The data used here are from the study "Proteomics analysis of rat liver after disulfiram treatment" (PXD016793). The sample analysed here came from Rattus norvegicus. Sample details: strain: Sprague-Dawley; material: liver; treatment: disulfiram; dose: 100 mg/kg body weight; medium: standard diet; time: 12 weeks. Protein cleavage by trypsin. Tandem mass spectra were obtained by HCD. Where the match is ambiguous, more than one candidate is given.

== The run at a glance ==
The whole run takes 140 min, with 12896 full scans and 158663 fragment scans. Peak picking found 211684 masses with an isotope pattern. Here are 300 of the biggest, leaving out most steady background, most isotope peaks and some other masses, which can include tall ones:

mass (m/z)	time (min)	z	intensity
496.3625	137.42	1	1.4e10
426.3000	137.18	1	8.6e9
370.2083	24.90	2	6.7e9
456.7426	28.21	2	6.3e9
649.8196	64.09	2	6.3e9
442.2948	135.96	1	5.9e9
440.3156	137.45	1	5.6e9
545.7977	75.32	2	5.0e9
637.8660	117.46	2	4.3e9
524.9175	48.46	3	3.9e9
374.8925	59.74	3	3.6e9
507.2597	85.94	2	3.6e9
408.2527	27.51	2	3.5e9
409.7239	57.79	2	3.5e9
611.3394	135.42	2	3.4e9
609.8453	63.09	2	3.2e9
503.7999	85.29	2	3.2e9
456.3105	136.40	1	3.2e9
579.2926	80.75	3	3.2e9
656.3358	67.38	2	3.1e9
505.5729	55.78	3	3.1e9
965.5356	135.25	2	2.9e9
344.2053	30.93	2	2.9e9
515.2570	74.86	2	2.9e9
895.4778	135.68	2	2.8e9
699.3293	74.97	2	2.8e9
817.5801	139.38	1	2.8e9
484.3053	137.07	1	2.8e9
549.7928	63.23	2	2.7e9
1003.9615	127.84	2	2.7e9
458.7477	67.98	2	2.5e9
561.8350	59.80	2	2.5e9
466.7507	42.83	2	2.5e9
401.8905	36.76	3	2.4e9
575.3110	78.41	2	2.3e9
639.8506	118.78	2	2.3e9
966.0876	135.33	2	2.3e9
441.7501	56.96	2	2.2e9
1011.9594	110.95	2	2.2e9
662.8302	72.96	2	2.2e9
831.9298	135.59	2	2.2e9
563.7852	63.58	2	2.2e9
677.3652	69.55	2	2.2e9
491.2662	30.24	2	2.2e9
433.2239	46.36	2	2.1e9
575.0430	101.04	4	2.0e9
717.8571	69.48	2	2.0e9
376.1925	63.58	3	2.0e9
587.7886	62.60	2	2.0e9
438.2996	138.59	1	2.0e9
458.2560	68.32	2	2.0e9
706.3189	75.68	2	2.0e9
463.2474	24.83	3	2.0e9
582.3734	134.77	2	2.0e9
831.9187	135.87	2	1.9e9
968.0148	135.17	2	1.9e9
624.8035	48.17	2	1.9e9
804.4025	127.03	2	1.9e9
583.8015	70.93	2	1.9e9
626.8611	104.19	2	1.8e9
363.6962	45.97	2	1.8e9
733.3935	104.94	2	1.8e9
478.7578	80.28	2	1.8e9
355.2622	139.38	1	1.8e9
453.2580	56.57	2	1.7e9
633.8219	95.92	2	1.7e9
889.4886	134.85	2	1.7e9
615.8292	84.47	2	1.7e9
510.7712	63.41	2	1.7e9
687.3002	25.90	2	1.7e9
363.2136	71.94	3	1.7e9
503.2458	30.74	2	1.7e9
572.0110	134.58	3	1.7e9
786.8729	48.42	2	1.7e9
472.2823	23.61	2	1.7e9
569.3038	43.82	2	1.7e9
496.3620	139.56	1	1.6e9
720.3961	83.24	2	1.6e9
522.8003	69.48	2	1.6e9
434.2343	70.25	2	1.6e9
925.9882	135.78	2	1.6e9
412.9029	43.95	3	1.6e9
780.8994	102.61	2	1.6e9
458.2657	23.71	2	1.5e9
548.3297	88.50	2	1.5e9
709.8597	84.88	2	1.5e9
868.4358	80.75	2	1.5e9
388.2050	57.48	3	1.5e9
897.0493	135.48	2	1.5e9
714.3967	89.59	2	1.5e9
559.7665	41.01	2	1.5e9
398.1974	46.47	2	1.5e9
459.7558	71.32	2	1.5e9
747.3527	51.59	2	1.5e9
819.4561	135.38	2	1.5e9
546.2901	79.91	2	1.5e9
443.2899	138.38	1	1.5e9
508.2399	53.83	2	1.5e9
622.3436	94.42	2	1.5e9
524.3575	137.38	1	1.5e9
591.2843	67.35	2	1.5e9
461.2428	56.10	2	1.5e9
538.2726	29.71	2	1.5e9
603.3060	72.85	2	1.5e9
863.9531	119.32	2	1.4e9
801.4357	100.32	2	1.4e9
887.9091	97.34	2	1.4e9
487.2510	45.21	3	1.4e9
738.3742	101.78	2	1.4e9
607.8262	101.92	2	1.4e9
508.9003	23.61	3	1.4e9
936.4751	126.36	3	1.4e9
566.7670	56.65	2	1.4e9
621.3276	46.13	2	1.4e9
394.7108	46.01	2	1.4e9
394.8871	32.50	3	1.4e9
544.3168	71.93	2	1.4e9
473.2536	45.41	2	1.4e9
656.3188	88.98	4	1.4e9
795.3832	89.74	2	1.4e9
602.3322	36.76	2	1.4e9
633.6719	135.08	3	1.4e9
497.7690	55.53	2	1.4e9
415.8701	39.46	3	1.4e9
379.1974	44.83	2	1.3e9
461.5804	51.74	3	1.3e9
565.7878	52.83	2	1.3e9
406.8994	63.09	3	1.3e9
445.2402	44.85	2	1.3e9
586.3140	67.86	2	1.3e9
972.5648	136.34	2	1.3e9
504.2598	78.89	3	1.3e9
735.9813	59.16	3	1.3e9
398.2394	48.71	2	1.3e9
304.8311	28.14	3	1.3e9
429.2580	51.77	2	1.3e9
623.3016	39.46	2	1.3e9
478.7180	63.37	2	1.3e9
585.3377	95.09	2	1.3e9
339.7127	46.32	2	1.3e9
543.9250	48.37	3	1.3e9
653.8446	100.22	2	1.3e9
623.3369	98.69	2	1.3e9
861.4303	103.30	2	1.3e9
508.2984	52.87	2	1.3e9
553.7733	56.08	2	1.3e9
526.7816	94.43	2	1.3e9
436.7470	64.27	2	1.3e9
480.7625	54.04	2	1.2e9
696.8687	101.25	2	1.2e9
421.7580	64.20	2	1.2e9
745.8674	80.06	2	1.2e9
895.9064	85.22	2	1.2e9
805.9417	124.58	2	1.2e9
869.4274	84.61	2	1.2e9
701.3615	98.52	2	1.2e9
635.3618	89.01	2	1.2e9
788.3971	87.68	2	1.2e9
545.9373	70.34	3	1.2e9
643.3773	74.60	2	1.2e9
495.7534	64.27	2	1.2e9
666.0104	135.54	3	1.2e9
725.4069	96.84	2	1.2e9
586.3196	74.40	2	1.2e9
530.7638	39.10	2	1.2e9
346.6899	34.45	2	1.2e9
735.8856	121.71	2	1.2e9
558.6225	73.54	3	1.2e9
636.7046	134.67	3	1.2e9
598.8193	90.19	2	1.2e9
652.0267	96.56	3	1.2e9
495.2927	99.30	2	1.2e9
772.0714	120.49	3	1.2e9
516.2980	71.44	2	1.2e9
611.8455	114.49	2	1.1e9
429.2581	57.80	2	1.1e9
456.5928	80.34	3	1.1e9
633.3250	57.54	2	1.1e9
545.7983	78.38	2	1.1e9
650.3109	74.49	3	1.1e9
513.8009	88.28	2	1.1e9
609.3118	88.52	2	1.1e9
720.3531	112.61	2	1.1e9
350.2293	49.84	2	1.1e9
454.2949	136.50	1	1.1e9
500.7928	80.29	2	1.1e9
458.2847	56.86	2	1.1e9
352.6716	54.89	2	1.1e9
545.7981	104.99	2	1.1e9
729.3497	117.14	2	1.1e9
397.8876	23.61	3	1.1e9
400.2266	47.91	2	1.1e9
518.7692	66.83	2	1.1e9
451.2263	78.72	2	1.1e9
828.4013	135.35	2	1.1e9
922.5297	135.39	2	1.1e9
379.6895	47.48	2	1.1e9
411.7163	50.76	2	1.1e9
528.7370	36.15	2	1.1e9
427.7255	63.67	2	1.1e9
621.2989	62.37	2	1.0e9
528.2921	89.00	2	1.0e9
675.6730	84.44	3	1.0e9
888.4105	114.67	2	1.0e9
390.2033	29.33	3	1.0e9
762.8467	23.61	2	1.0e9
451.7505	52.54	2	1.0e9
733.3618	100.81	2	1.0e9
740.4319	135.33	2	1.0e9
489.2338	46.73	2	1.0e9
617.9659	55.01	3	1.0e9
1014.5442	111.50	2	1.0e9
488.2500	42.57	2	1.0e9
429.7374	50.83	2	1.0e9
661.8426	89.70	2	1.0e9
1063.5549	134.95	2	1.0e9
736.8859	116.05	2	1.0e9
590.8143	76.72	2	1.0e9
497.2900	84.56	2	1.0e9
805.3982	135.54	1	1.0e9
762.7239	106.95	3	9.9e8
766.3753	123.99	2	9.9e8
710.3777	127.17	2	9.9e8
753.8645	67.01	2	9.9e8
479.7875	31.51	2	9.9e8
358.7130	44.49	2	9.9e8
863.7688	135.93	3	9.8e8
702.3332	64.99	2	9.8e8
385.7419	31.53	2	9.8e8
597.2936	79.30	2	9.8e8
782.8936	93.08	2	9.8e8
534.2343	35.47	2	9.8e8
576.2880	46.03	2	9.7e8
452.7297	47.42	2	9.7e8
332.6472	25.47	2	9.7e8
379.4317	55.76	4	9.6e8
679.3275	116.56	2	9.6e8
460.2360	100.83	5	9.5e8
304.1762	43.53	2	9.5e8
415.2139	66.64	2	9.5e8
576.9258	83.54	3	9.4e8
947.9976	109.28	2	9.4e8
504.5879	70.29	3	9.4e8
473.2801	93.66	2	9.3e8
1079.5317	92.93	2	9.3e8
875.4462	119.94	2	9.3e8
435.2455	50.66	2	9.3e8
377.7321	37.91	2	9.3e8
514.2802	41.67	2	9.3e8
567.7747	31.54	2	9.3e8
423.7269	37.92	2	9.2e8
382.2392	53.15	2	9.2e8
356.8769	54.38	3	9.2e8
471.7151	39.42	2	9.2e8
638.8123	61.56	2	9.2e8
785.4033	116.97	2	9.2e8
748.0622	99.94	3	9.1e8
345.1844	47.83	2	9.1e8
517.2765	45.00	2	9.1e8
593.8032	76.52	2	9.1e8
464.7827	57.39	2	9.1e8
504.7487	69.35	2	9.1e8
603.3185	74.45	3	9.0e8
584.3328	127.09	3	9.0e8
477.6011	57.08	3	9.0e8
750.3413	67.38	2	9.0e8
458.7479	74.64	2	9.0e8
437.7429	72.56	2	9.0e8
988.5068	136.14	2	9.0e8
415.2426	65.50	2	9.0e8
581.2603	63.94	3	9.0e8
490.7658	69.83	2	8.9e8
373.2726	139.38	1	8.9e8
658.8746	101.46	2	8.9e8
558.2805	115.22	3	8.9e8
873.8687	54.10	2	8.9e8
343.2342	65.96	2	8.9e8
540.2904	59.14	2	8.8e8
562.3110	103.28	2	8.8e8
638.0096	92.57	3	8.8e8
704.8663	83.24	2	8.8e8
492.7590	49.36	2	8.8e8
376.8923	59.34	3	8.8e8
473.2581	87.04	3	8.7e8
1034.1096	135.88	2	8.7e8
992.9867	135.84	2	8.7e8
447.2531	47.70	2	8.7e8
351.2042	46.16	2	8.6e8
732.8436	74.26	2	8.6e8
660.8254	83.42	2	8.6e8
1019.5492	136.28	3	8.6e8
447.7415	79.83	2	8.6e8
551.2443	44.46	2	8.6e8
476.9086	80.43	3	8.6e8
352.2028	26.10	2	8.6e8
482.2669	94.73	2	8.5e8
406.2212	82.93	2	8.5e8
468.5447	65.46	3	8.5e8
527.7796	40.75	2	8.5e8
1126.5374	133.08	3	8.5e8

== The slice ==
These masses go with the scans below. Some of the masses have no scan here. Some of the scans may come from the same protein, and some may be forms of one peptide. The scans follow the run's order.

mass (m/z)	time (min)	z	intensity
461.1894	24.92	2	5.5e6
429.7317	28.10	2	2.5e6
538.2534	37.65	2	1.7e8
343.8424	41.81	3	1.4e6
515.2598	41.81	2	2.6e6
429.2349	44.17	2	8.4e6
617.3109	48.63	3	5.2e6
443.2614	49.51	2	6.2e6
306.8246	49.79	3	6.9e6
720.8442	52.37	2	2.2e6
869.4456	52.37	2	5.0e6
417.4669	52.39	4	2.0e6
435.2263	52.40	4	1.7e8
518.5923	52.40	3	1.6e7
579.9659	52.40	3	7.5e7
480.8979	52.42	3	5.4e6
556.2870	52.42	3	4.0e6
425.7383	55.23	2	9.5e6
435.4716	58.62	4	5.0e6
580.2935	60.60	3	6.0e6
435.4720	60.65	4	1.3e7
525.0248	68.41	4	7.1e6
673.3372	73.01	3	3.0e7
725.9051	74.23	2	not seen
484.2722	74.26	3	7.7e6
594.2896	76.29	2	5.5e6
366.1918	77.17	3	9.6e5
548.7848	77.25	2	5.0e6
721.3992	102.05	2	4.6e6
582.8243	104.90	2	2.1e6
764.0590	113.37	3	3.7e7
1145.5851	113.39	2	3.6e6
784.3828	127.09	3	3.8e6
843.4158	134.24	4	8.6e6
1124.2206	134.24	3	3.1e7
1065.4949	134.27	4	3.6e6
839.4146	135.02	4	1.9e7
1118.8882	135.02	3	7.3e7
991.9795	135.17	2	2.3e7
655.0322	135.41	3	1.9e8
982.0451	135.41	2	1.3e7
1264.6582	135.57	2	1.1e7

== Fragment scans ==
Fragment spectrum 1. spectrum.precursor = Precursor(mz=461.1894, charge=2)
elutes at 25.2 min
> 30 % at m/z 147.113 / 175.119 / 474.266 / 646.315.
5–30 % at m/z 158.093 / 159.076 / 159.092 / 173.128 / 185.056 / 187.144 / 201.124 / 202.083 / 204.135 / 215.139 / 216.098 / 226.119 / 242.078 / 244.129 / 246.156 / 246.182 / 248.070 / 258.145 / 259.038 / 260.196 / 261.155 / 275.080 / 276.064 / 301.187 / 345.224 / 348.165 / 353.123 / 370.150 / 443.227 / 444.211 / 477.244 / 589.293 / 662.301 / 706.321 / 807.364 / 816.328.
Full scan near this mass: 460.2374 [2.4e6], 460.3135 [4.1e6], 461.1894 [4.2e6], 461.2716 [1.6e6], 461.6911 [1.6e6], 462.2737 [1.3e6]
Peak identities:
mz,ion
158.093,y(1)-NH3
175.119,y(1)
246.156,y(2)
248.070,a(2)
276.064,b(2)
345.224,y(3)
474.266,y(4)
589.293,y(5)
646.315,y(6)
Peptide: DC[Carbamidomethyl]GDEVAR
Confidence: 99%

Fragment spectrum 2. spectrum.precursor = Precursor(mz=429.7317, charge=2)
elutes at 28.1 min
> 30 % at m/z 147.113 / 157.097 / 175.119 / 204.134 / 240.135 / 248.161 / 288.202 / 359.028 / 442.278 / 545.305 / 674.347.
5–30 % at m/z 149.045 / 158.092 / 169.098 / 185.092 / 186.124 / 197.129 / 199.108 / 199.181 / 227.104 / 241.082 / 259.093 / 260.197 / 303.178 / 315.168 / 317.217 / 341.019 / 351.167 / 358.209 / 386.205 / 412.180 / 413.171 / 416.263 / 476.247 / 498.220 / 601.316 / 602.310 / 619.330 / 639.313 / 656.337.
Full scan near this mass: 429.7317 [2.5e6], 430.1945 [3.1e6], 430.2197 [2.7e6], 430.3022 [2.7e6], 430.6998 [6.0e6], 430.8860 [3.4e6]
Peak identities:
mz,ion
147.113,y(1)
240.135,b(2)
248.161,y(2)
351.167,b(3)-H2O
498.220,b(4)
601.316,y(5)-H2O
619.330,y(5)
Peptide: [Gln->pyro-Glu]-QKEEITK
Confidence: 99%

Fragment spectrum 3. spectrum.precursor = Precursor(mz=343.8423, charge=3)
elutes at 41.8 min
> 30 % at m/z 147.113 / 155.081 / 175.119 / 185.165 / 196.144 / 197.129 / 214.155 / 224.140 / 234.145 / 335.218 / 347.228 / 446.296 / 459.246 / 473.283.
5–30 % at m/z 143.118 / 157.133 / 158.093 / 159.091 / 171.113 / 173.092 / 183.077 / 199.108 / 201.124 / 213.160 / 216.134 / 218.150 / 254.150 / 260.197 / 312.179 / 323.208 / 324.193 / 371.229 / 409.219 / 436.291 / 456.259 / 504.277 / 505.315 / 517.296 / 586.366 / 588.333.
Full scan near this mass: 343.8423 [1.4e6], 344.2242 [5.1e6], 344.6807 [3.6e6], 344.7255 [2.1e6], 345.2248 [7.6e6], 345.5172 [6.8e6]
Peak identities:
mz,ion
158.093,y(1)-NH3
173.092,a(2)
175.119,y(1)
183.077,b(2)-H2O
312.179,y(2)
459.246,y(3)
Peptide: EAEAAVFHR
Confidence: 90%

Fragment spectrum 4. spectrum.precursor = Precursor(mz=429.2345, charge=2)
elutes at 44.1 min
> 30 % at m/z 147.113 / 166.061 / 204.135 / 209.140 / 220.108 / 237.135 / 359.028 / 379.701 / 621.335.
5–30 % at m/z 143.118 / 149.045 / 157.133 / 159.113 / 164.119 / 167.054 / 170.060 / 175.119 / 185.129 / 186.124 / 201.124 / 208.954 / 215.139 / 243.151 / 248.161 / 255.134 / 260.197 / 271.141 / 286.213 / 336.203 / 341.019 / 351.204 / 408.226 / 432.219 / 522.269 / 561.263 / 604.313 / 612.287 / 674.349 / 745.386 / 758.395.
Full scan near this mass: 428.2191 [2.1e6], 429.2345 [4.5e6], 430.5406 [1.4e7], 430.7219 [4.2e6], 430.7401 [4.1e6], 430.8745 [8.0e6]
Peak identities:
mz,ion
147.113,y(1)
186.124,y(2)-H2O
204.135,y(2)
209.140,a(2)
237.135,b(2)
271.141,int. VNG
336.203,b(3)
351.204,y(3)
379.701,y(7)^2+
408.226,y(4)
522.269,y(5)
604.313,y(6)-NH3
621.335,y(6)
758.395,y(7)
Peptide: VHVNGFGK
Confidence: 99%

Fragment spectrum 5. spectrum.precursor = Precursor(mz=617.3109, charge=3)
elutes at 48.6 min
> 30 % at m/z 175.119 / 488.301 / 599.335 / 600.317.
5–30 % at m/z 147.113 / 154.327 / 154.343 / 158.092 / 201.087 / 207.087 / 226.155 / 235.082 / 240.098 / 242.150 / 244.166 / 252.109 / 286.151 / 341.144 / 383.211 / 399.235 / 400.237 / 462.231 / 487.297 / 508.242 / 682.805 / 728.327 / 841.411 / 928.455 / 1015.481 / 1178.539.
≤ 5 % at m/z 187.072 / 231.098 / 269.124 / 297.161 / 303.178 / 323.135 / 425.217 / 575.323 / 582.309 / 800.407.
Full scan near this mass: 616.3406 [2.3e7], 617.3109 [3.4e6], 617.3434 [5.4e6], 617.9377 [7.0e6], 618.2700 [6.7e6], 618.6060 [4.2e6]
Peak identities:
mz,ion
147.113,y(1)
226.155,y(2)-H2O
235.082,b(2)-NH3
244.166,y(2)
252.109,b(2)
Peptide: HNPTVTGHQEQTYLPK
Confidence: 60%

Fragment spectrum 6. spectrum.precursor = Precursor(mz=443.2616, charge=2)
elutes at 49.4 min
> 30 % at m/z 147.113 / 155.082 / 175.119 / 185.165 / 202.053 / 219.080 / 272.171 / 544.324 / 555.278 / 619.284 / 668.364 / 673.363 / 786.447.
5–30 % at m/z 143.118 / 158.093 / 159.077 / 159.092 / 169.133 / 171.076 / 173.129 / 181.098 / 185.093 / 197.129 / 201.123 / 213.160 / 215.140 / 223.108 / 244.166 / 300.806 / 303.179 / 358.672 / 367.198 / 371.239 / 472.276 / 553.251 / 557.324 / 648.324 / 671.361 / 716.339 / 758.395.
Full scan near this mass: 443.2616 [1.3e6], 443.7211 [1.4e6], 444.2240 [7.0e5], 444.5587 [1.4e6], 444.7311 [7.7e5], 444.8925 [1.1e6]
Peak identities:
mz,ion
158.093,y(1)-NH3
175.119,y(1)
185.165,a(2)
213.160,b(2)
303.179,y(2)
544.324,y(4)
673.363,y(5)
786.447,y(6)
Peptide: VLEQLQR
Confidence: 75%

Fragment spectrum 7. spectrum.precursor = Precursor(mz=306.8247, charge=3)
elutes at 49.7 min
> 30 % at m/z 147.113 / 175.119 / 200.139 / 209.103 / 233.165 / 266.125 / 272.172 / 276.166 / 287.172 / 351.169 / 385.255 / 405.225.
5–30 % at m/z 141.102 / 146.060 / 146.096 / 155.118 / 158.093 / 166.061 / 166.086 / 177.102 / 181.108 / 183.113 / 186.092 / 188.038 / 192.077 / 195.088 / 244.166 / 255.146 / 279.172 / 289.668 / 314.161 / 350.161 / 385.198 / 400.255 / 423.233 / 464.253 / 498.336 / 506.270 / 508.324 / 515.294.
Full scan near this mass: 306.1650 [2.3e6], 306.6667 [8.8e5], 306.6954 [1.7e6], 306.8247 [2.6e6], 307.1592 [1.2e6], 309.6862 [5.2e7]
Peak identities: no ion series assigned
Peptide: none found

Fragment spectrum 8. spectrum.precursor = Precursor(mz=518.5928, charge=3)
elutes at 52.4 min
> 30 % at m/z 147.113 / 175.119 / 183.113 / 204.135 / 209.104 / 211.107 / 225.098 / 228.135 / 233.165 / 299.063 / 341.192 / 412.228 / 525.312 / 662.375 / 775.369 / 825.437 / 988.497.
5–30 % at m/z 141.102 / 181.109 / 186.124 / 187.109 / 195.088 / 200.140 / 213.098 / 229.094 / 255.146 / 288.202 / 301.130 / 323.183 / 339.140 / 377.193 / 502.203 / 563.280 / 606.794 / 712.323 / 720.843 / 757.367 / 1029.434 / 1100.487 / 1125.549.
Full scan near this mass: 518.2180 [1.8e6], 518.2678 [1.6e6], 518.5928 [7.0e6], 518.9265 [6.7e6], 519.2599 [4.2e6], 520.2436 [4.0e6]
Peak identities:
mz,ion
147.113,y(1)
181.109,int. AH-CO
186.124,y(2)-H2O
187.109,y(2)-NH3
195.088,int. HG
200.140,a(2)
204.135,y(2)
209.104,int. AH
211.107,b(2)-NH3
225.098,int. SH
228.135,b(2)
229.094,int. NN
301.130,int. HY
323.183,y(6)-NH3^2+
339.140,int. NSH
341.192,y(3)
412.228,y(4)
502.203,int. NSHY
525.312,y(5)
563.280,y(9)^2+
606.794,y(10)^2+
662.375,y(6)
712.323,y(12)-NH3^2+
720.843,y(12)^2+
825.437,y(7)
988.497,y(8)
1029.434,b(8)
1125.549,y(9)
Peptide: LNNSHYYHLAHGK
Confidence: 99%

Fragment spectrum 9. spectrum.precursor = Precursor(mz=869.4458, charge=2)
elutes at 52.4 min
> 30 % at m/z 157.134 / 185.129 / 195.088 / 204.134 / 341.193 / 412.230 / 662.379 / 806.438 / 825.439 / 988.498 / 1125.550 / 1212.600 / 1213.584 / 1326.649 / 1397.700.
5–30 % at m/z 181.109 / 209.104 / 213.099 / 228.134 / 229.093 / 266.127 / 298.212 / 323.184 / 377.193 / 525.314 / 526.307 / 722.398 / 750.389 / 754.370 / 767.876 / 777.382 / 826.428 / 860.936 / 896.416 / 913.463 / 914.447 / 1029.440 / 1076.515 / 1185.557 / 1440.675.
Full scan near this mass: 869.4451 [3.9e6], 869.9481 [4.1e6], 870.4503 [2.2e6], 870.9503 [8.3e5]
Relative to scan 8, this peptide measures about 184.12 Da heavier. The two peak together, so the shorter may have broken off the longer in the ion source. Shared peaks include that scan's y(2), y(3), y(4), y(5), y(6), y(7), y(8) and y(9).
Peak identities:
mz,ion
157.134,a(2)
181.109,int. AH-CO
185.129,b(2)
195.088,int. HG
204.134,y(2)
209.104,int. AH
228.134,int. LN
229.093,int. NN
266.127,int. AHG
298.212,b(3)
323.184,y(3)-H2O
341.193,y(3)
412.230,y(4)
525.314,y(5)
662.379,y(6)
722.398,a(7)
750.389,b(7)
767.876,b(13)^2+
777.382,y(13)^2+
825.439,y(7)
860.936,precursor-NH3^2+
896.416,b(8)-NH3
913.463,b(8)
988.498,y(8)
1076.515,b(9)
1125.550,y(9)
1212.600,y(10)
1213.584,b(10)
1326.649,b(11)
1397.700,b(12)
1440.675,y(12)
Peptide: ALLNNSHYYHLAHGK
Confidence: 99%

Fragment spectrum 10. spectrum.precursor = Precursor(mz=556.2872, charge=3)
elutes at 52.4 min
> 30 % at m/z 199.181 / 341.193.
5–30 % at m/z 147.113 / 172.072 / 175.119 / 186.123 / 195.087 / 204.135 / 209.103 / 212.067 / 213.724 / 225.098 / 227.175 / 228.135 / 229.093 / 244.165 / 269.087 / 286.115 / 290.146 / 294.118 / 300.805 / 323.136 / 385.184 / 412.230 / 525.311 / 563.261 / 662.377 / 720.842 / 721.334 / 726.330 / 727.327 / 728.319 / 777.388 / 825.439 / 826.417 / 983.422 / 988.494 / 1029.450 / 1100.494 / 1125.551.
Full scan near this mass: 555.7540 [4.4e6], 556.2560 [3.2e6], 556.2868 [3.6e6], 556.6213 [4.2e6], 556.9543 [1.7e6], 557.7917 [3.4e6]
Compared with scan 9, the neutral mass is about 71.04 Da lighter. Shared peaks include that scan's y(3), y(4), y(5), y(6), y(7), y(8), y(9) and y(13)^2+. Moved by the same mass: that scan's b(3) to 227.175 (b(2) here).
Peak identities:
mz,ion
147.113,y(1)
186.123,y(2)-H2O
195.087,int. HG
199.181,a(2)
204.135,y(2)
209.103,int. AH
225.098,int. SH
227.175,b(2)
228.135,int. LN
229.093,int. NN
341.193,y(3)
412.230,y(4)
525.311,y(5)
563.261,b(9)-NH3^2+
662.377,y(6)
720.842,y(12)^2+
777.388,y(13)^2+
825.439,y(7)
988.494,y(8)
1125.551,y(9)
Peptide: LLNNSHYYHLAHGK
Confidence: 99%

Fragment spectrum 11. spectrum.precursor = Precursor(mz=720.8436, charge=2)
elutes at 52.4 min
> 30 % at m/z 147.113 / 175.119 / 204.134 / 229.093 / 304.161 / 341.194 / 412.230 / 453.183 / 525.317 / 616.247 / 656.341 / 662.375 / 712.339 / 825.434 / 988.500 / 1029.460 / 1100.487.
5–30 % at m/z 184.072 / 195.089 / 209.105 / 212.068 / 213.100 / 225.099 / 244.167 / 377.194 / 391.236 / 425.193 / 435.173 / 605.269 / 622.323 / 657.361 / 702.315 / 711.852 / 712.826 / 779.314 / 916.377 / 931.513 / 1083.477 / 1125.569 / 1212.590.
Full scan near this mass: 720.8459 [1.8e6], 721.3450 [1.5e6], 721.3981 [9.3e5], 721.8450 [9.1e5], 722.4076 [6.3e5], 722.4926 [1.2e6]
Against scan 8, this peptide measures about 113.08 Da lighter. The two peak together, so the shorter may have broken off the longer in the ion source. The peaks in common include that scan's y(2), y(3), y(4), y(5), y(6), y(7), y(8) and y(9).
Peak identities:
mz,ion
147.113,y(1)
195.089,int. HG
204.134,y(2)
209.105,int. AH
212.068,b(2)-NH3
225.099,int. SH
229.093,b(2)
341.194,y(3)
412.230,y(4)
425.193,a(4)
435.173,b(4)-H2O
453.183,b(4)
525.317,y(5)
616.247,b(5)
662.375,y(6)
712.339,precursor-NH3^2+
779.314,b(6)
825.434,y(7)
916.377,b(7)
988.500,y(8)
1029.460,b(8)
1083.477,b(9)-NH3
1100.487,b(9)
1125.569,y(9)
1212.590,y(10)
Peptide: NNSHYYHLAHGK
Confidence: 99%

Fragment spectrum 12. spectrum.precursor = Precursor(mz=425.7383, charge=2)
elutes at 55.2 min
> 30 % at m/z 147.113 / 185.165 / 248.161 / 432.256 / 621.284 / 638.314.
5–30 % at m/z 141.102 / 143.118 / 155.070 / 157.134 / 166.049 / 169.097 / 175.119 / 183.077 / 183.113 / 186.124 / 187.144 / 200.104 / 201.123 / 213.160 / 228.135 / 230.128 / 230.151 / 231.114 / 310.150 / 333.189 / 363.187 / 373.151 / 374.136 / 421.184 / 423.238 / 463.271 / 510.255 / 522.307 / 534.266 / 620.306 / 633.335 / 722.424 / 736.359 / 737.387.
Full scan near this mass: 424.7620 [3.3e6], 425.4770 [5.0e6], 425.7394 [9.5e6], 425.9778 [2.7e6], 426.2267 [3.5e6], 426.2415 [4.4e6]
Peak identities:
mz,ion
147.113,y(1)
185.165,a(2)
213.160,b(2)
228.135,int. VQ
230.151,y(2)-H2O
248.161,y(2)
363.187,y(3)
510.255,y(4)
620.306,y(5)-H2O
621.284,y(5)-NH3
638.314,y(5)
737.387,y(6)
Peptide: LVQFDTK
Confidence: 99%

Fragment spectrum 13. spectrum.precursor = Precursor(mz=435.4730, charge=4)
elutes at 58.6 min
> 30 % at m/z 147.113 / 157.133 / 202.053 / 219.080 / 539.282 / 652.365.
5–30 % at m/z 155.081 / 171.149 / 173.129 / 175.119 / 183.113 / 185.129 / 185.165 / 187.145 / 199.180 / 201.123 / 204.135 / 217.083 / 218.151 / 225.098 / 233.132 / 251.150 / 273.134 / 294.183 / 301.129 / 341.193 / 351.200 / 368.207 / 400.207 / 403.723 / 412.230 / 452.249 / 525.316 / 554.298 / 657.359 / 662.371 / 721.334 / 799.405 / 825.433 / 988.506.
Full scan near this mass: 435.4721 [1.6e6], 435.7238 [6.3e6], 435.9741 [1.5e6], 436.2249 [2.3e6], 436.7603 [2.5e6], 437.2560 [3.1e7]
Peak identities:
mz,ion
147.113,y(1)
157.133,a(2)
185.129,b(2)
204.135,y(2)
341.193,y(3)
412.230,y(4)
525.316,y(5)
662.371,y(6)
721.334,y(12)^2+
825.433,y(7)
988.506,y(8)
Peptide: ALLNN[Deamidated]SHYYHLAHGK
Confidence: 50%
Also possible: ALLN[Deamidated]NSHYYHLAHGK, 45%

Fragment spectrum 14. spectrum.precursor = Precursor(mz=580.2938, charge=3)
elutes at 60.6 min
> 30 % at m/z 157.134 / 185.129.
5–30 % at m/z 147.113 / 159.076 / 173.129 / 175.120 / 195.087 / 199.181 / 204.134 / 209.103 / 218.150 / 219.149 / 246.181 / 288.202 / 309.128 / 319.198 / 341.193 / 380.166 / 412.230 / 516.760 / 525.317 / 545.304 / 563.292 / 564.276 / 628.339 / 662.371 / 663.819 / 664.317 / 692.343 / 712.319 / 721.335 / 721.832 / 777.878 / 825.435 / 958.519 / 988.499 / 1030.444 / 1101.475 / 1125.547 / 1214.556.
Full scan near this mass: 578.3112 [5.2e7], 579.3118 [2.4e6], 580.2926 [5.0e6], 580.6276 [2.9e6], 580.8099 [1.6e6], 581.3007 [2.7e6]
Against scan 9, this peptide measures about 0.98 Da heavier. The peaks in common include that scan's y(2), y(3), y(4), y(5), y(6), y(7), y(8) and y(9). Moved by the same mass, divided by the ion's charge: that scan's b(10) to 1214.556, y(13)^2+ to 777.878.
Peak identities:
mz,ion
147.113,y(1)
157.134,a(2)
185.129,b(2)
195.087,int. HG
204.134,y(2)
209.103,int. AH
341.193,y(3)
412.230,y(4)
525.317,y(5)
662.371,y(6)
663.819,y(11)^2+
664.317,b(11)^2+
712.319,y(12)-H2O^2+
721.335,y(12)^2+
721.832,y(12)^2+ isotope
777.878,y(13)^2+
825.435,y(7)
988.499,y(8)
1125.547,y(9)
1214.556,b(10)
Peptide: ALLN[Deamidated]NSHYYHLAHGK
Confidence: 80%
Also possible: ALLNN[Deamidated]SHYYHLAHGK, 15%

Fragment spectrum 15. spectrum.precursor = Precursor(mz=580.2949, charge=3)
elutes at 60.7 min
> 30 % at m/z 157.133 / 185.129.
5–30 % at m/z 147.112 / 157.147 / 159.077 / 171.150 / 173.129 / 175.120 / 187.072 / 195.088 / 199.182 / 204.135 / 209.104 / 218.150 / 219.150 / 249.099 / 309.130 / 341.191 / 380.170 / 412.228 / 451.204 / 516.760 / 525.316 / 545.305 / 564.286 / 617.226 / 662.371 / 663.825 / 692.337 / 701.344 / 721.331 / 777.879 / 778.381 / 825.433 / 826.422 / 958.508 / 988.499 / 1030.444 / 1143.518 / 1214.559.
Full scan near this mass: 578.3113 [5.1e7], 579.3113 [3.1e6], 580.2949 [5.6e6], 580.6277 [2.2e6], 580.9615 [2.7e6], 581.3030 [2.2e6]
Compared with scan 9, this peptide measures about 0.99 Da heavier. The peaks in common include scan 9's b(2), y(2), y(3), y(4), y(5), y(6), y(7) and y(8). Shifted by that mass, divided by the ion's charge: scan 9's b(10) to 1214.559, y(13)^2+ to 777.879.
Peak identities:
mz,ion
147.112,y(1)
157.133,a(2)
185.129,b(2)
195.088,int. HG
204.135,y(2)
209.104,int. AH
341.191,y(3)
412.228,y(4)
525.316,y(5)
662.371,y(6)
663.825,y(11)^2+
721.331,y(12)^2+
777.879,y(13)^2+
778.381,y(13)^2+ isotope
825.433,y(7)
988.499,y(8)
1214.559,b(10)
Peptide: ALLN[Deamidated]NSHYYHLAHGK
Confidence: 85%
Also possible: ALLNN[Deamidated]SHYYHLAHGK, 15%

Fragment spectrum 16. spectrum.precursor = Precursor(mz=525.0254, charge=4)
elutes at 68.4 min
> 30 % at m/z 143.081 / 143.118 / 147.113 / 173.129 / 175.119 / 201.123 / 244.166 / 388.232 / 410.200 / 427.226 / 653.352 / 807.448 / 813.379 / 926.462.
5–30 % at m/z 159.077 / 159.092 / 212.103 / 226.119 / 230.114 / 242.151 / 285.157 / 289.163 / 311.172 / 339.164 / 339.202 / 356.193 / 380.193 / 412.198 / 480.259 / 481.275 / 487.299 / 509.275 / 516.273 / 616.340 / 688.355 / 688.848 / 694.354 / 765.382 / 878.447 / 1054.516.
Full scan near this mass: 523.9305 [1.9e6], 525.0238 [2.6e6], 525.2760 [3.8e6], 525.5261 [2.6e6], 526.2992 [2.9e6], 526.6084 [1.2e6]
Peak identities:
mz,ion
143.081,b(2)
175.119,y(1)
212.103,b(3)-H2O
230.114,b(3)
289.163,y(2)
380.193,int. LEH
388.232,y(3)
653.352,y(5)
688.355,y(11)^2+
813.379,y(6)
926.462,y(7)
1054.516,y(8)
Peptide: AASLLEHHAIQLC[Carbamidomethyl]QHVNR
Confidence: 99%

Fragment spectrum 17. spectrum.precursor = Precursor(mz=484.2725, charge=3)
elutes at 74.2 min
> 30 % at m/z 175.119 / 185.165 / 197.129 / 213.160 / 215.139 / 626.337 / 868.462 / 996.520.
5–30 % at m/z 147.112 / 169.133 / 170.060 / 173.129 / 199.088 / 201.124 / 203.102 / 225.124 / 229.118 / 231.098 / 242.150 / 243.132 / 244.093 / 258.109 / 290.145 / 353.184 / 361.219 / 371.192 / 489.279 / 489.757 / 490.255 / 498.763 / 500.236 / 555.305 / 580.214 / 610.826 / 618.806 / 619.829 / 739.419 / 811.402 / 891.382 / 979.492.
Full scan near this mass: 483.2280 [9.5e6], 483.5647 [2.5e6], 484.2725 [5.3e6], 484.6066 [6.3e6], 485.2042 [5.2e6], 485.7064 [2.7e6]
Peak identities:
mz,ion
175.119,y(1)
185.165,a(2)
201.124,int. VE-CO
213.160,b(2)
215.139,int. EI-CO
225.124,int. EI-H2O
229.118,int. VE
242.150,int. IQ
243.132,int. EI
258.109,int. QE
353.184,int. EIQ-H2O
361.219,y(3)
371.192,int. EIQ
489.279,y(4)
489.757,y(8)-H2O^2+
490.255,y(8)-NH3^2+
498.763,y(8)^2+
500.236,int. EIQE
555.305,y(9)^2+
610.826,y(10)-H2O^2+
619.829,y(10)^2+
626.337,y(5)
739.419,y(6)
868.462,y(7)
979.492,y(8)-NH3
996.520,y(8)
Peptide: LVEIQELHQSVR
Confidence: 99%

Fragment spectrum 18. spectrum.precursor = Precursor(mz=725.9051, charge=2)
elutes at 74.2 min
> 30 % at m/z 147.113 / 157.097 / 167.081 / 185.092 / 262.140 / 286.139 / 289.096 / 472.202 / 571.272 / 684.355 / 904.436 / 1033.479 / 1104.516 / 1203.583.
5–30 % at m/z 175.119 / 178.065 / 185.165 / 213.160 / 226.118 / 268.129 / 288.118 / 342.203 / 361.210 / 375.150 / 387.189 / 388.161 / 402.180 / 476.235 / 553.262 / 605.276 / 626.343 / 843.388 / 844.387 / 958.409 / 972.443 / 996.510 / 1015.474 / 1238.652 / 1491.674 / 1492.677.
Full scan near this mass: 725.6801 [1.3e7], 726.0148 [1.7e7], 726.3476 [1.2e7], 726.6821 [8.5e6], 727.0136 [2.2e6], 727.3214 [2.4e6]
The same neutral mass as scan 17, at another charge and at about the same time. Shared peaks include that scan's b(2), y(1) and y(5).
Peak identities:
mz,ion
175.119,y(1)
185.165,a(2)
213.160,b(2)
342.203,b(3)
361.210,y(6)-H2O^2+
626.343,y(5)
1238.652,y(10)
Peptide: LVEIQELHQSVR
Confidence: 90%

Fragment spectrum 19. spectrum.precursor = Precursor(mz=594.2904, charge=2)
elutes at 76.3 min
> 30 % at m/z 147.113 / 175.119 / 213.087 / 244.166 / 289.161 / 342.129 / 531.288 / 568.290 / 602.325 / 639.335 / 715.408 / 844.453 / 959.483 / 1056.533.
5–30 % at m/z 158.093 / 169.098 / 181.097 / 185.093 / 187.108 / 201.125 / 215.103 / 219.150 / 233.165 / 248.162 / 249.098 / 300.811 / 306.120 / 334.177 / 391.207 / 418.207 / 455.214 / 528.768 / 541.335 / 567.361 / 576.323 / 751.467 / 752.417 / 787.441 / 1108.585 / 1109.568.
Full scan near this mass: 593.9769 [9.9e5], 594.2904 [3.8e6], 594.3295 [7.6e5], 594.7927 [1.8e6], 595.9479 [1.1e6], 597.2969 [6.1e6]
Peak identities:
mz,ion
158.093,y(1)-NH3
175.119,y(1)
185.093,int. PD-CO
213.087,int. PD
289.161,y(2)
342.129,int. PDE
418.207,y(3)
455.214,int. PDEL
528.768,y(9)^2+
531.288,y(4)
602.325,y(5)
639.335,int. PDELAL
715.408,y(6)
844.453,y(7)
959.483,y(8)
1056.533,y(9)
Peptide: MPDELALENR
Confidence: 99%

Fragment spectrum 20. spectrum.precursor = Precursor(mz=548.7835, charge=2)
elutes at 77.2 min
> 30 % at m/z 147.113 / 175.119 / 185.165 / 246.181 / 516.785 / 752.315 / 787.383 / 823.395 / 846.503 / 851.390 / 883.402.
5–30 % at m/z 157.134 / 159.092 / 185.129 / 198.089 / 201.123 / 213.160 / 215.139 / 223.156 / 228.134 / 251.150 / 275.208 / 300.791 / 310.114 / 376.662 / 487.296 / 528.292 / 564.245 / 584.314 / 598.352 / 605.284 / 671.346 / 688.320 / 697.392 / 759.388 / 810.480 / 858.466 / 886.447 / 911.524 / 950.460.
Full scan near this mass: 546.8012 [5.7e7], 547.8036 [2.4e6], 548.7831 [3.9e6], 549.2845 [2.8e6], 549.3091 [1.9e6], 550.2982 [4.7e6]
Peak identities:
mz,ion
147.113,y(1)
159.092,Imm-W
246.181,y(2)
376.662,b(5)^2+
516.785,precursor-CH4SO^2+
605.284,b(4)
688.320,b(5)-CH4SO
752.315,b(5)
787.383,b(6)-CH4SO
823.395,a(6)
851.390,b(6)
950.460,b(7)
Peptide: DRFWM[Oxidation]VVK
Confidence: 95%

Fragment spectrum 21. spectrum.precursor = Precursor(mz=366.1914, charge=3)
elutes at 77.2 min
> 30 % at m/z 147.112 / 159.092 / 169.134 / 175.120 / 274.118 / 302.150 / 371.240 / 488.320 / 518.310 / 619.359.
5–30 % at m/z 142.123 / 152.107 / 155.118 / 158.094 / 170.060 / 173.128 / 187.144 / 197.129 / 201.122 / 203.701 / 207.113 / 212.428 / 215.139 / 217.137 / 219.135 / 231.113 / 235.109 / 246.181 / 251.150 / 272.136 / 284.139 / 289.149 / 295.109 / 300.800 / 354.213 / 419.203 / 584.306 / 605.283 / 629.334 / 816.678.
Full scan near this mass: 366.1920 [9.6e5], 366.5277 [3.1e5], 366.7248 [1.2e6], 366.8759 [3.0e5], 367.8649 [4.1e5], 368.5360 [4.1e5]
The same neutral mass as scan 20, at another charge and at about the same time. The peaks in common include that scan's b(4), y(1) and y(2).
Peak identities:
mz,ion
147.112,y(1)
159.092,Imm-W
173.128,y(3)^2+
246.181,y(2)
272.136,b(2)
419.203,b(3)
605.283,b(4)
Peptide: DRFWM[Oxidation]VVK
Confidence: 99%

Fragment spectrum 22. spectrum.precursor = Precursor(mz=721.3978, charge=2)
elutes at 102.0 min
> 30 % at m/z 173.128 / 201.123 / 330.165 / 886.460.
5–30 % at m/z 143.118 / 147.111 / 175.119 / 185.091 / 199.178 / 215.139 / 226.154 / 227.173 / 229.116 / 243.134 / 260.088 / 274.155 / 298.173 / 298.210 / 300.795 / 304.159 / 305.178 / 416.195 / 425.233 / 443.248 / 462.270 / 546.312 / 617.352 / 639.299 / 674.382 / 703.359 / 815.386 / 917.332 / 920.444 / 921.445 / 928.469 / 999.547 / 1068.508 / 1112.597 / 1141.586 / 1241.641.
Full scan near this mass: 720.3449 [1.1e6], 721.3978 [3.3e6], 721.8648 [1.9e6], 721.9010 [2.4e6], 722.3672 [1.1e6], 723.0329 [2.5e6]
Peak identities:
mz,ion
147.111,y(1)
173.128,a(2)
199.178,int. LL-CO
201.123,b(2)
215.139,int. LT
227.173,int. LL
229.116,int. VE
243.134,int. EL
330.165,b(3)
425.233,b(4)-H2O
443.248,b(4)
674.382,y(7)
886.460,y(9)
999.547,y(10)
Peptide: TVELLPDGAANLTK
Confidence: 99%

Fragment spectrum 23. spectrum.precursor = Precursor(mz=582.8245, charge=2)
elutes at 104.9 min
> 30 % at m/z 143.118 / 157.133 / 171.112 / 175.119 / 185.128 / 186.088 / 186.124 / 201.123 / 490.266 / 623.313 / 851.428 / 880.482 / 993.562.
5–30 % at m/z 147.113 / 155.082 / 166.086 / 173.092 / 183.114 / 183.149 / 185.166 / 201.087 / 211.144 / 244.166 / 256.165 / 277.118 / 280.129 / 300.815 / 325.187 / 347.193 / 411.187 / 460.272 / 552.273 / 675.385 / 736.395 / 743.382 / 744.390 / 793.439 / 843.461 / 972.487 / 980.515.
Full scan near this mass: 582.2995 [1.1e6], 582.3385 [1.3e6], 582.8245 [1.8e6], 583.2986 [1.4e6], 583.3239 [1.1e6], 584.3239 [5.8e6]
Peak identities:
mz,ion
157.133,a(2)
166.086,y(1)
185.128,b(2)
256.165,b(3)
280.129,y(2)
325.187,b(4)-H2O
490.266,b(5)
675.385,b(7)
980.515,y(9)
Peptide: LAASFGKPINF
Confidence: 99%

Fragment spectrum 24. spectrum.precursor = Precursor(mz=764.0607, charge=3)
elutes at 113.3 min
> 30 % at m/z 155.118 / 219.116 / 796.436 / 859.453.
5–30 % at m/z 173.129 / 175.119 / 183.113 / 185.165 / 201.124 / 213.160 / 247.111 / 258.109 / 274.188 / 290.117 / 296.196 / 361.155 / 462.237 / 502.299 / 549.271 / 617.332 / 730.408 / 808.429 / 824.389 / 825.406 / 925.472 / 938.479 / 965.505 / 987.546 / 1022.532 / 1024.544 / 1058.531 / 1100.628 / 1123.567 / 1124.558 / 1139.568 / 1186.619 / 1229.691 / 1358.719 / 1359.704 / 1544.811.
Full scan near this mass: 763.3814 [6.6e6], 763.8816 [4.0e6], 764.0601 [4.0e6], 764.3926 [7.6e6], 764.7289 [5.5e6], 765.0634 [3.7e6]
Peak identities:
mz,ion
175.119,y(1)
183.113,b(2)-CH4SO
219.116,a(2)
247.111,b(2)
274.188,y(2)
361.155,b(3)
502.299,y(4)
617.332,y(5)
730.408,y(6)
808.429,y(14)^2+
859.453,y(7)
965.505,y(17)^2+
987.546,y(8)
1022.532,y(18)^2+
1058.531,b(19)^2+
1100.628,y(9)
1229.691,y(10)
1358.719,y(11)
1544.811,y(13)
Peptide: M[Oxidation]VNSNLASVEELKEIDVEVR
Confidence: 99%

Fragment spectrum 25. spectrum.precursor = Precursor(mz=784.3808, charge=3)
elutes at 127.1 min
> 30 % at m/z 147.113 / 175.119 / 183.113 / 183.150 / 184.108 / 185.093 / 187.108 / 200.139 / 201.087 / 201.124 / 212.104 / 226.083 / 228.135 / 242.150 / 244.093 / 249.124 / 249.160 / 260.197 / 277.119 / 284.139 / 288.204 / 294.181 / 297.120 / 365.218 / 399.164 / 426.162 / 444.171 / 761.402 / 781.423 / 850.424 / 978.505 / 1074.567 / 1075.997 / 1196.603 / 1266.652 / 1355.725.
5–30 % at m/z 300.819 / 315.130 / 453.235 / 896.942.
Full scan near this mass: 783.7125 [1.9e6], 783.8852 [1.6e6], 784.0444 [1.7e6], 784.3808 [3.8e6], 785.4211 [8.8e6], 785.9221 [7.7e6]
Peak identities:
mz,ion
147.113,y(1)
183.113,y(3)^2+
200.139,b(2)
294.181,y(2)
365.218,y(3)
850.424,y(7)
1075.997,y(18)^2+
Peptide: AKAEEEGYFEAFKNELEAFK as its M+1 isotope
Confidence: 80%

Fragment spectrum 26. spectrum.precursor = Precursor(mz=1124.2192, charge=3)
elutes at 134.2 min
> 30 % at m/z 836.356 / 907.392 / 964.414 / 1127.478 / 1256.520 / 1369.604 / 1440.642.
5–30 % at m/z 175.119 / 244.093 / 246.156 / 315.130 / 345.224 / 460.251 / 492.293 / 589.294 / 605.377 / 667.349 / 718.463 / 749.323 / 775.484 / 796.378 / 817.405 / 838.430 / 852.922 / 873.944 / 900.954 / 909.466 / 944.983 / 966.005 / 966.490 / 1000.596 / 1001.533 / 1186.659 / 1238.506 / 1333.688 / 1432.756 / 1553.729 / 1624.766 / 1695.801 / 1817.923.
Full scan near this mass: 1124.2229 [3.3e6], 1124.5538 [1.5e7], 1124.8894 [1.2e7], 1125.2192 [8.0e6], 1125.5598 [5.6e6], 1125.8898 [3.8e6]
Peak identities:
mz,ion
175.119,y(1)
244.093,int. NE
246.156,y(2)
315.130,int. NEA
345.224,y(3)
460.251,y(4)
492.293,b(5)
589.294,y(5)
605.377,b(6)
667.349,b(14)^2+
718.463,b(7)
749.323,y(6)
775.484,b(8)
836.356,y(7)
838.430,b(17)^2+
873.944,b(18)^2+
900.954,b(19)-NH3^2+
907.392,y(8)
909.466,b(19)^2+
964.414,y(9)
966.005,b(20)^2+
1000.596,b(11)
1001.533,b(21)^2+
1127.478,y(10)
1186.659,b(13)
1238.506,y(11)-H2O
1256.520,y(11)
1333.688,b(14)
1369.604,y(12)
1432.756,b(15)
1440.642,y(13)
1553.729,y(14)
1624.766,y(15)
1695.801,y(16)
1817.923,b(19)
Peptide: ILGAHILGPGAGEM[Oxidation]VNEAALALEYGASC[Carbamidomethyl]EDVAR
Confidence: 99%

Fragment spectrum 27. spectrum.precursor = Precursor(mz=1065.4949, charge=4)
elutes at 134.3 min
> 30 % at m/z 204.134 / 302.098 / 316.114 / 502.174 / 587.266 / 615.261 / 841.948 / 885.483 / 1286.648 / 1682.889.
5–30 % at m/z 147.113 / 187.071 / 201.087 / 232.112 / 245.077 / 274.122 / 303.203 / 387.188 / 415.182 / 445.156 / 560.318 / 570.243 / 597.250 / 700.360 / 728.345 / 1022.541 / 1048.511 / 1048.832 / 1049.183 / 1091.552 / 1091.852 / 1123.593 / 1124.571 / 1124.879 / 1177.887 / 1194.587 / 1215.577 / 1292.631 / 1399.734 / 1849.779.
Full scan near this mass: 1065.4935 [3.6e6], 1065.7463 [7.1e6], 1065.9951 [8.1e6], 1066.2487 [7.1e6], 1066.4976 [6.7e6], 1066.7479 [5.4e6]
Peak identities:
mz,ion
147.113,y(1)
187.071,int. EG
201.087,b(2)
204.134,y(2)
245.077,int. ED
274.122,int. IC[Carbamidomethyl]
302.098,int. DEG
303.203,y(3)
316.114,b(3)
415.182,int. DEGI
445.156,b(4)
502.174,b(5)
560.318,y(5)
587.266,a(6)
597.250,b(6)-H2O
615.261,b(6)
728.345,b(7)
841.948,y(15)^2+
885.483,y(8)
1022.541,y(9)
1048.511,y(29)^3+
1123.593,y(10)
1177.887,y(32)^3+
1215.577,y(33)^3+
1286.648,y(11)
1292.631,y(22)^2+
1399.734,y(12)
1682.889,y(15)
Peptide: AEDEGIIC[Carbamidomethyl]VEGM[Oxidation]AGGAVHIDYNC[Carbamidomethyl]VPSVIYTHPEVAWVGK
Confidence: 90%

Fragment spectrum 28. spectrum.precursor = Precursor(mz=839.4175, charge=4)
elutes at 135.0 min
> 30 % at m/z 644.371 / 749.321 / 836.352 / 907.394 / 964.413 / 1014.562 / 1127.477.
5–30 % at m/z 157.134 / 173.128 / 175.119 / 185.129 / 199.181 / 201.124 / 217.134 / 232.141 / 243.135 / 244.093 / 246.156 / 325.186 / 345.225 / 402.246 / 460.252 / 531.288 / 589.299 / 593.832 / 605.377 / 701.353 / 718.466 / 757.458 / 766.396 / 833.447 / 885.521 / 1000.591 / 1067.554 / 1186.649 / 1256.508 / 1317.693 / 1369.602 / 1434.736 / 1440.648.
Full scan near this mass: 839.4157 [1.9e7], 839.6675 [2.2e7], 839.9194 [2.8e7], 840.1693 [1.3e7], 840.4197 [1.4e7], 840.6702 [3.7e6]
Relative to scan 26, the neutral mass is about 15.99 Da lighter. Shared peaks include that scan's y(6), y(7), y(8), y(9), y(10), y(11), y(12) and y(13). Moved by the same mass: scan 26's b(14) to 1317.693.
Peak identities:
mz,ion
157.134,int. AL-CO
175.119,y(1)
185.129,int. AL
199.181,a(2)
243.135,int. LE
244.093,int. NE
246.156,y(2)
325.186,int. LGPG
345.225,y(3)
460.252,y(4)
589.299,y(5)
593.832,b(13)^2+
605.377,b(6)
718.466,b(7)
749.321,y(6)
757.458,b(8)-H2O
836.352,y(7)
907.394,y(8)
964.413,y(9)
1000.591,b(11)
1127.477,y(10)
1186.649,b(13)
1256.508,y(11)
1317.693,b(14)
1369.602,y(12)
1440.648,y(13)
Peptide: ILGAHILGPGAGEMVNEAALALEYGASC[Carbamidomethyl]EDVAR
Confidence: 99%

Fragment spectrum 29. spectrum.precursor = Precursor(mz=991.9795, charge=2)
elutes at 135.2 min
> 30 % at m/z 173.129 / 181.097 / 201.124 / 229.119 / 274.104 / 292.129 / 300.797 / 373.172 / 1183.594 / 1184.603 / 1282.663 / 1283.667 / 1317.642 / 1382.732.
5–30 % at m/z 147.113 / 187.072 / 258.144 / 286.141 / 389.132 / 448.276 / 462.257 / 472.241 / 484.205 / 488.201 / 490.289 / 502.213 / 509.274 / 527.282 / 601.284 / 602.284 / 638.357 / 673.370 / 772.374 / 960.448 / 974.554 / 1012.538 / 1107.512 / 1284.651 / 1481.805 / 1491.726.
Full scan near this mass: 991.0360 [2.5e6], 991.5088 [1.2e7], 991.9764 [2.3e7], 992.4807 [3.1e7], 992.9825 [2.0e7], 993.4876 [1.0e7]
Peak identities:
mz,ion
147.113,y(1)
173.129,a(2)
201.124,b(2)
258.144,y(2)-H2O
462.257,y(4)
602.284,y(10)-NH3^2+
772.374,y(6)
960.448,y(8)
1107.512,y(9)
1317.642,y(11)
1491.726,y(13)
Peptide: SLYQSSPLFGMYFSVEK
Confidence: 98%

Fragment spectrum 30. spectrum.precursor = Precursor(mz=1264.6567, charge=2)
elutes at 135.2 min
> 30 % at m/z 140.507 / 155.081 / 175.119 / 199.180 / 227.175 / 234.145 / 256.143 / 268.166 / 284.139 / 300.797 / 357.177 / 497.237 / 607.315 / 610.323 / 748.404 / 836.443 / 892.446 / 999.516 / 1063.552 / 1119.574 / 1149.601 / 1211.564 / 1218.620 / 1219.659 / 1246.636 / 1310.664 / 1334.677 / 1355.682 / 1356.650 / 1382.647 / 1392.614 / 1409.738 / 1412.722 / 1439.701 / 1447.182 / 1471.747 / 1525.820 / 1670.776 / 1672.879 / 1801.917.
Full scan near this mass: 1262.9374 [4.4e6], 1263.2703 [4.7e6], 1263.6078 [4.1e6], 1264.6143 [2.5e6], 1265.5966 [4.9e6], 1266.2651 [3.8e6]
Peak identities:
mz,ion
234.145,y(2)
357.177,b(4)
607.315,y(5)
610.323,b(7)-H2O
892.446,y(8)
1119.574,y(11)
1218.620,y(12)
1310.664,b(13)
1355.682,y(13)
1409.738,b(14)
1412.722,y(14)
1525.820,y(15)
1672.879,y(16)
1801.917,y(17)
Peptide: LGADVTAVEFLGHVGGIGIDMEISK
Confidence: 90%

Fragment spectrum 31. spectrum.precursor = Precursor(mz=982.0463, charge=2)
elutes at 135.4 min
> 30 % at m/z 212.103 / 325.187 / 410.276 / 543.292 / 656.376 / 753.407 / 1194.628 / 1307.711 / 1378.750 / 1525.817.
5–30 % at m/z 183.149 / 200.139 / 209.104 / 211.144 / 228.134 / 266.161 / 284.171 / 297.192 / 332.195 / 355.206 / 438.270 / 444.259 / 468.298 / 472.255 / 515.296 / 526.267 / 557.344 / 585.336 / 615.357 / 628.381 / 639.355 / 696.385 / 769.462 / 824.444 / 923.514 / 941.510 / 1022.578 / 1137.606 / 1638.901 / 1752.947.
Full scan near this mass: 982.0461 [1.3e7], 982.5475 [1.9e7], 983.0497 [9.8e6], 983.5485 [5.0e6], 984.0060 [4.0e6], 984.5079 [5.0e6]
Peak identities:
mz,ion
183.149,a(2)
200.139,int. NI-CO
209.104,int. AH
211.144,b(2)
212.103,int. PN
228.134,int. NI
266.161,y(2)-H2O
284.171,y(2)
297.192,a(3)
325.187,b(3)
332.195,int. IFA
355.206,y(3)
410.276,a(4)
438.270,b(4)
472.255,int. PNIF
543.292,int. PNIFA
557.344,a(5)
585.336,b(5)
628.381,a(6)
639.355,b(6)-NH3
656.376,b(6)
696.385,y(6)
753.407,y(7)
769.462,b(7)
824.444,y(8)
923.514,y(9)
941.510,b(9)
1022.578,y(10)
1137.606,y(11)
1194.628,y(12)
1307.711,y(13)
1378.750,y(14)
1525.817,y(15)
1638.901,y(16)
1752.947,y(17)
Peptide: IPNIFAIGDVVAGPMLAHK
Confidence: 99%

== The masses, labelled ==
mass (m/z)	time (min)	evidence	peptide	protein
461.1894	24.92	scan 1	DC[Carbamidomethyl]GDEVAR	Mtarc2
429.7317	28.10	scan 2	[Gln->pyro-Glu]-QKEEITK	Ccdc22
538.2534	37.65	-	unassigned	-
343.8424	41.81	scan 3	EAEAAVFHR	Pkm
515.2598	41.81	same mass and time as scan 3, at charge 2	EAEAAVFHR	Pkm
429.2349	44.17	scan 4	VHVNGFGK	Dld
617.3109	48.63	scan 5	HNPTVTGHQEQTYLPK (uncertain)	Larp4, if the peptide is right
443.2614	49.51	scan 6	VLEQLQR (uncertain)	Ubl4a, if the peptide is right
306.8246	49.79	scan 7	unassigned	-
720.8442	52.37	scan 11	NNSHYYHLAHGK	Dld
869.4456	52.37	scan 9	ALLNNSHYYHLAHGK	Dld
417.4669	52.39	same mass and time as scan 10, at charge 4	LLNNSHYYHLAHGK	Dld
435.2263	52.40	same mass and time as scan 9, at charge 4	ALLNNSHYYHLAHGK	Dld
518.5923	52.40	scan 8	LNNSHYYHLAHGK	Dld
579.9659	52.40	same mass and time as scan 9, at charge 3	ALLNNSHYYHLAHGK	Dld
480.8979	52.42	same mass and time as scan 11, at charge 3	NNSHYYHLAHGK	Dld
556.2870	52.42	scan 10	LLNNSHYYHLAHGK	Dld
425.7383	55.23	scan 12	LVQFDTK	Mtarc2
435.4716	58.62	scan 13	ALLNN[Deamidated]SHYYHLAHGK (site uncertain)	Dld
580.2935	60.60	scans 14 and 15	ALLN[Deamidated]NSHYYHLAHGK (site uncertain)	Dld
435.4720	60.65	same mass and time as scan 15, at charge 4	ALLN[Deamidated]NSHYYHLAHGK (site uncertain)	Dld
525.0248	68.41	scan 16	AASLLEHHAIQLC[Carbamidomethyl]QHVNR	Ccdc22
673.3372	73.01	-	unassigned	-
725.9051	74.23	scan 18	LVEIQELHQSVR	Ccdc22
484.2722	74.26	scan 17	LVEIQELHQSVR	Ccdc22
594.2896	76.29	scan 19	MPDELALENR	Larp4
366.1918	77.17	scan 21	DRFWM[Oxidation]VVK	Mtarc2
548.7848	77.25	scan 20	DRFWM[Oxidation]VVK	Mtarc2
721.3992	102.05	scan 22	TVELLPDGAANLTK	Ccdc22
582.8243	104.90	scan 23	LAASFGKPINF	Dld
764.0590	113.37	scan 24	M[Oxidation]VNSNLASVEELKEIDVEVR	Pdha1
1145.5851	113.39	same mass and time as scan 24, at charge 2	M[Oxidation]VNSNLASVEELKEIDVEVR	Pdha1
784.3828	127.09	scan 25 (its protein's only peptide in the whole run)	AKAEEEGYFEAFKNELEAFK as its M+1 isotope (uncertain)	Cdc37l1, if the peptide is right (rests on one peptide)
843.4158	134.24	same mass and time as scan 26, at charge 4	ILGAHILGPGAGEM[Oxidation]VNEAALALEYGASC[Carbamidomethyl]EDVAR	Dld
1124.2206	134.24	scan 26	ILGAHILGPGAGEM[Oxidation]VNEAALALEYGASC[Carbamidomethyl]EDVAR	Dld
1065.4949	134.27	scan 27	AEDEGIIC[Carbamidomethyl]VEGM[Oxidation]AGGAVHIDYNC[Carbamidomethyl]VPSVIYTHPEVAWVGK	Dld
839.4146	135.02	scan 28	ILGAHILGPGAGEMVNEAALALEYGASC[Carbamidomethyl]EDVAR	Dld
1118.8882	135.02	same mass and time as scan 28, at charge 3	ILGAHILGPGAGEMVNEAALALEYGASC[Carbamidomethyl]EDVAR	Dld
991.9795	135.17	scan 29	SLYQSSPLFGMYFSVEK	Mtarc2
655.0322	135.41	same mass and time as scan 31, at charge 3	IPNIFAIGDVVAGPMLAHK	Dld
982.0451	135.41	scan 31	IPNIFAIGDVVAGPMLAHK	Dld
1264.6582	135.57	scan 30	LGADVTAVEFLGHVGGIGIDMEISK	Dld

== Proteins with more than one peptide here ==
- Scans 1, 12, 20, 21 and 29: 4 peptides of Mitochondrial amidoxime reducing component 2 (Mtarc2, O88994). These scans cover residues 90-97, 159-166, 179-185 and 307-323 of its 338 residues.
- Scans 2, 16, 17, 18 and 22: 4 peptides of Coiled-coil domain-containing protein 22 (Ccdc22, P86182). These scans cover residues 203-220, 389-402, 450-461 and 507-513 of its 627 residues.
- Scans 4, 8, 9, 10, 11, 13, 14, 15, 23, 26, 27, 28, 30 and 31: 10 peptides of Dihydrolipoyl dehydrogenase, mitochondrial (Dld, Q6P6R2). These scans cover residues 90-104, 148-155, 235-259, 347-404, 450-482 and 499-509 of its 509 residues.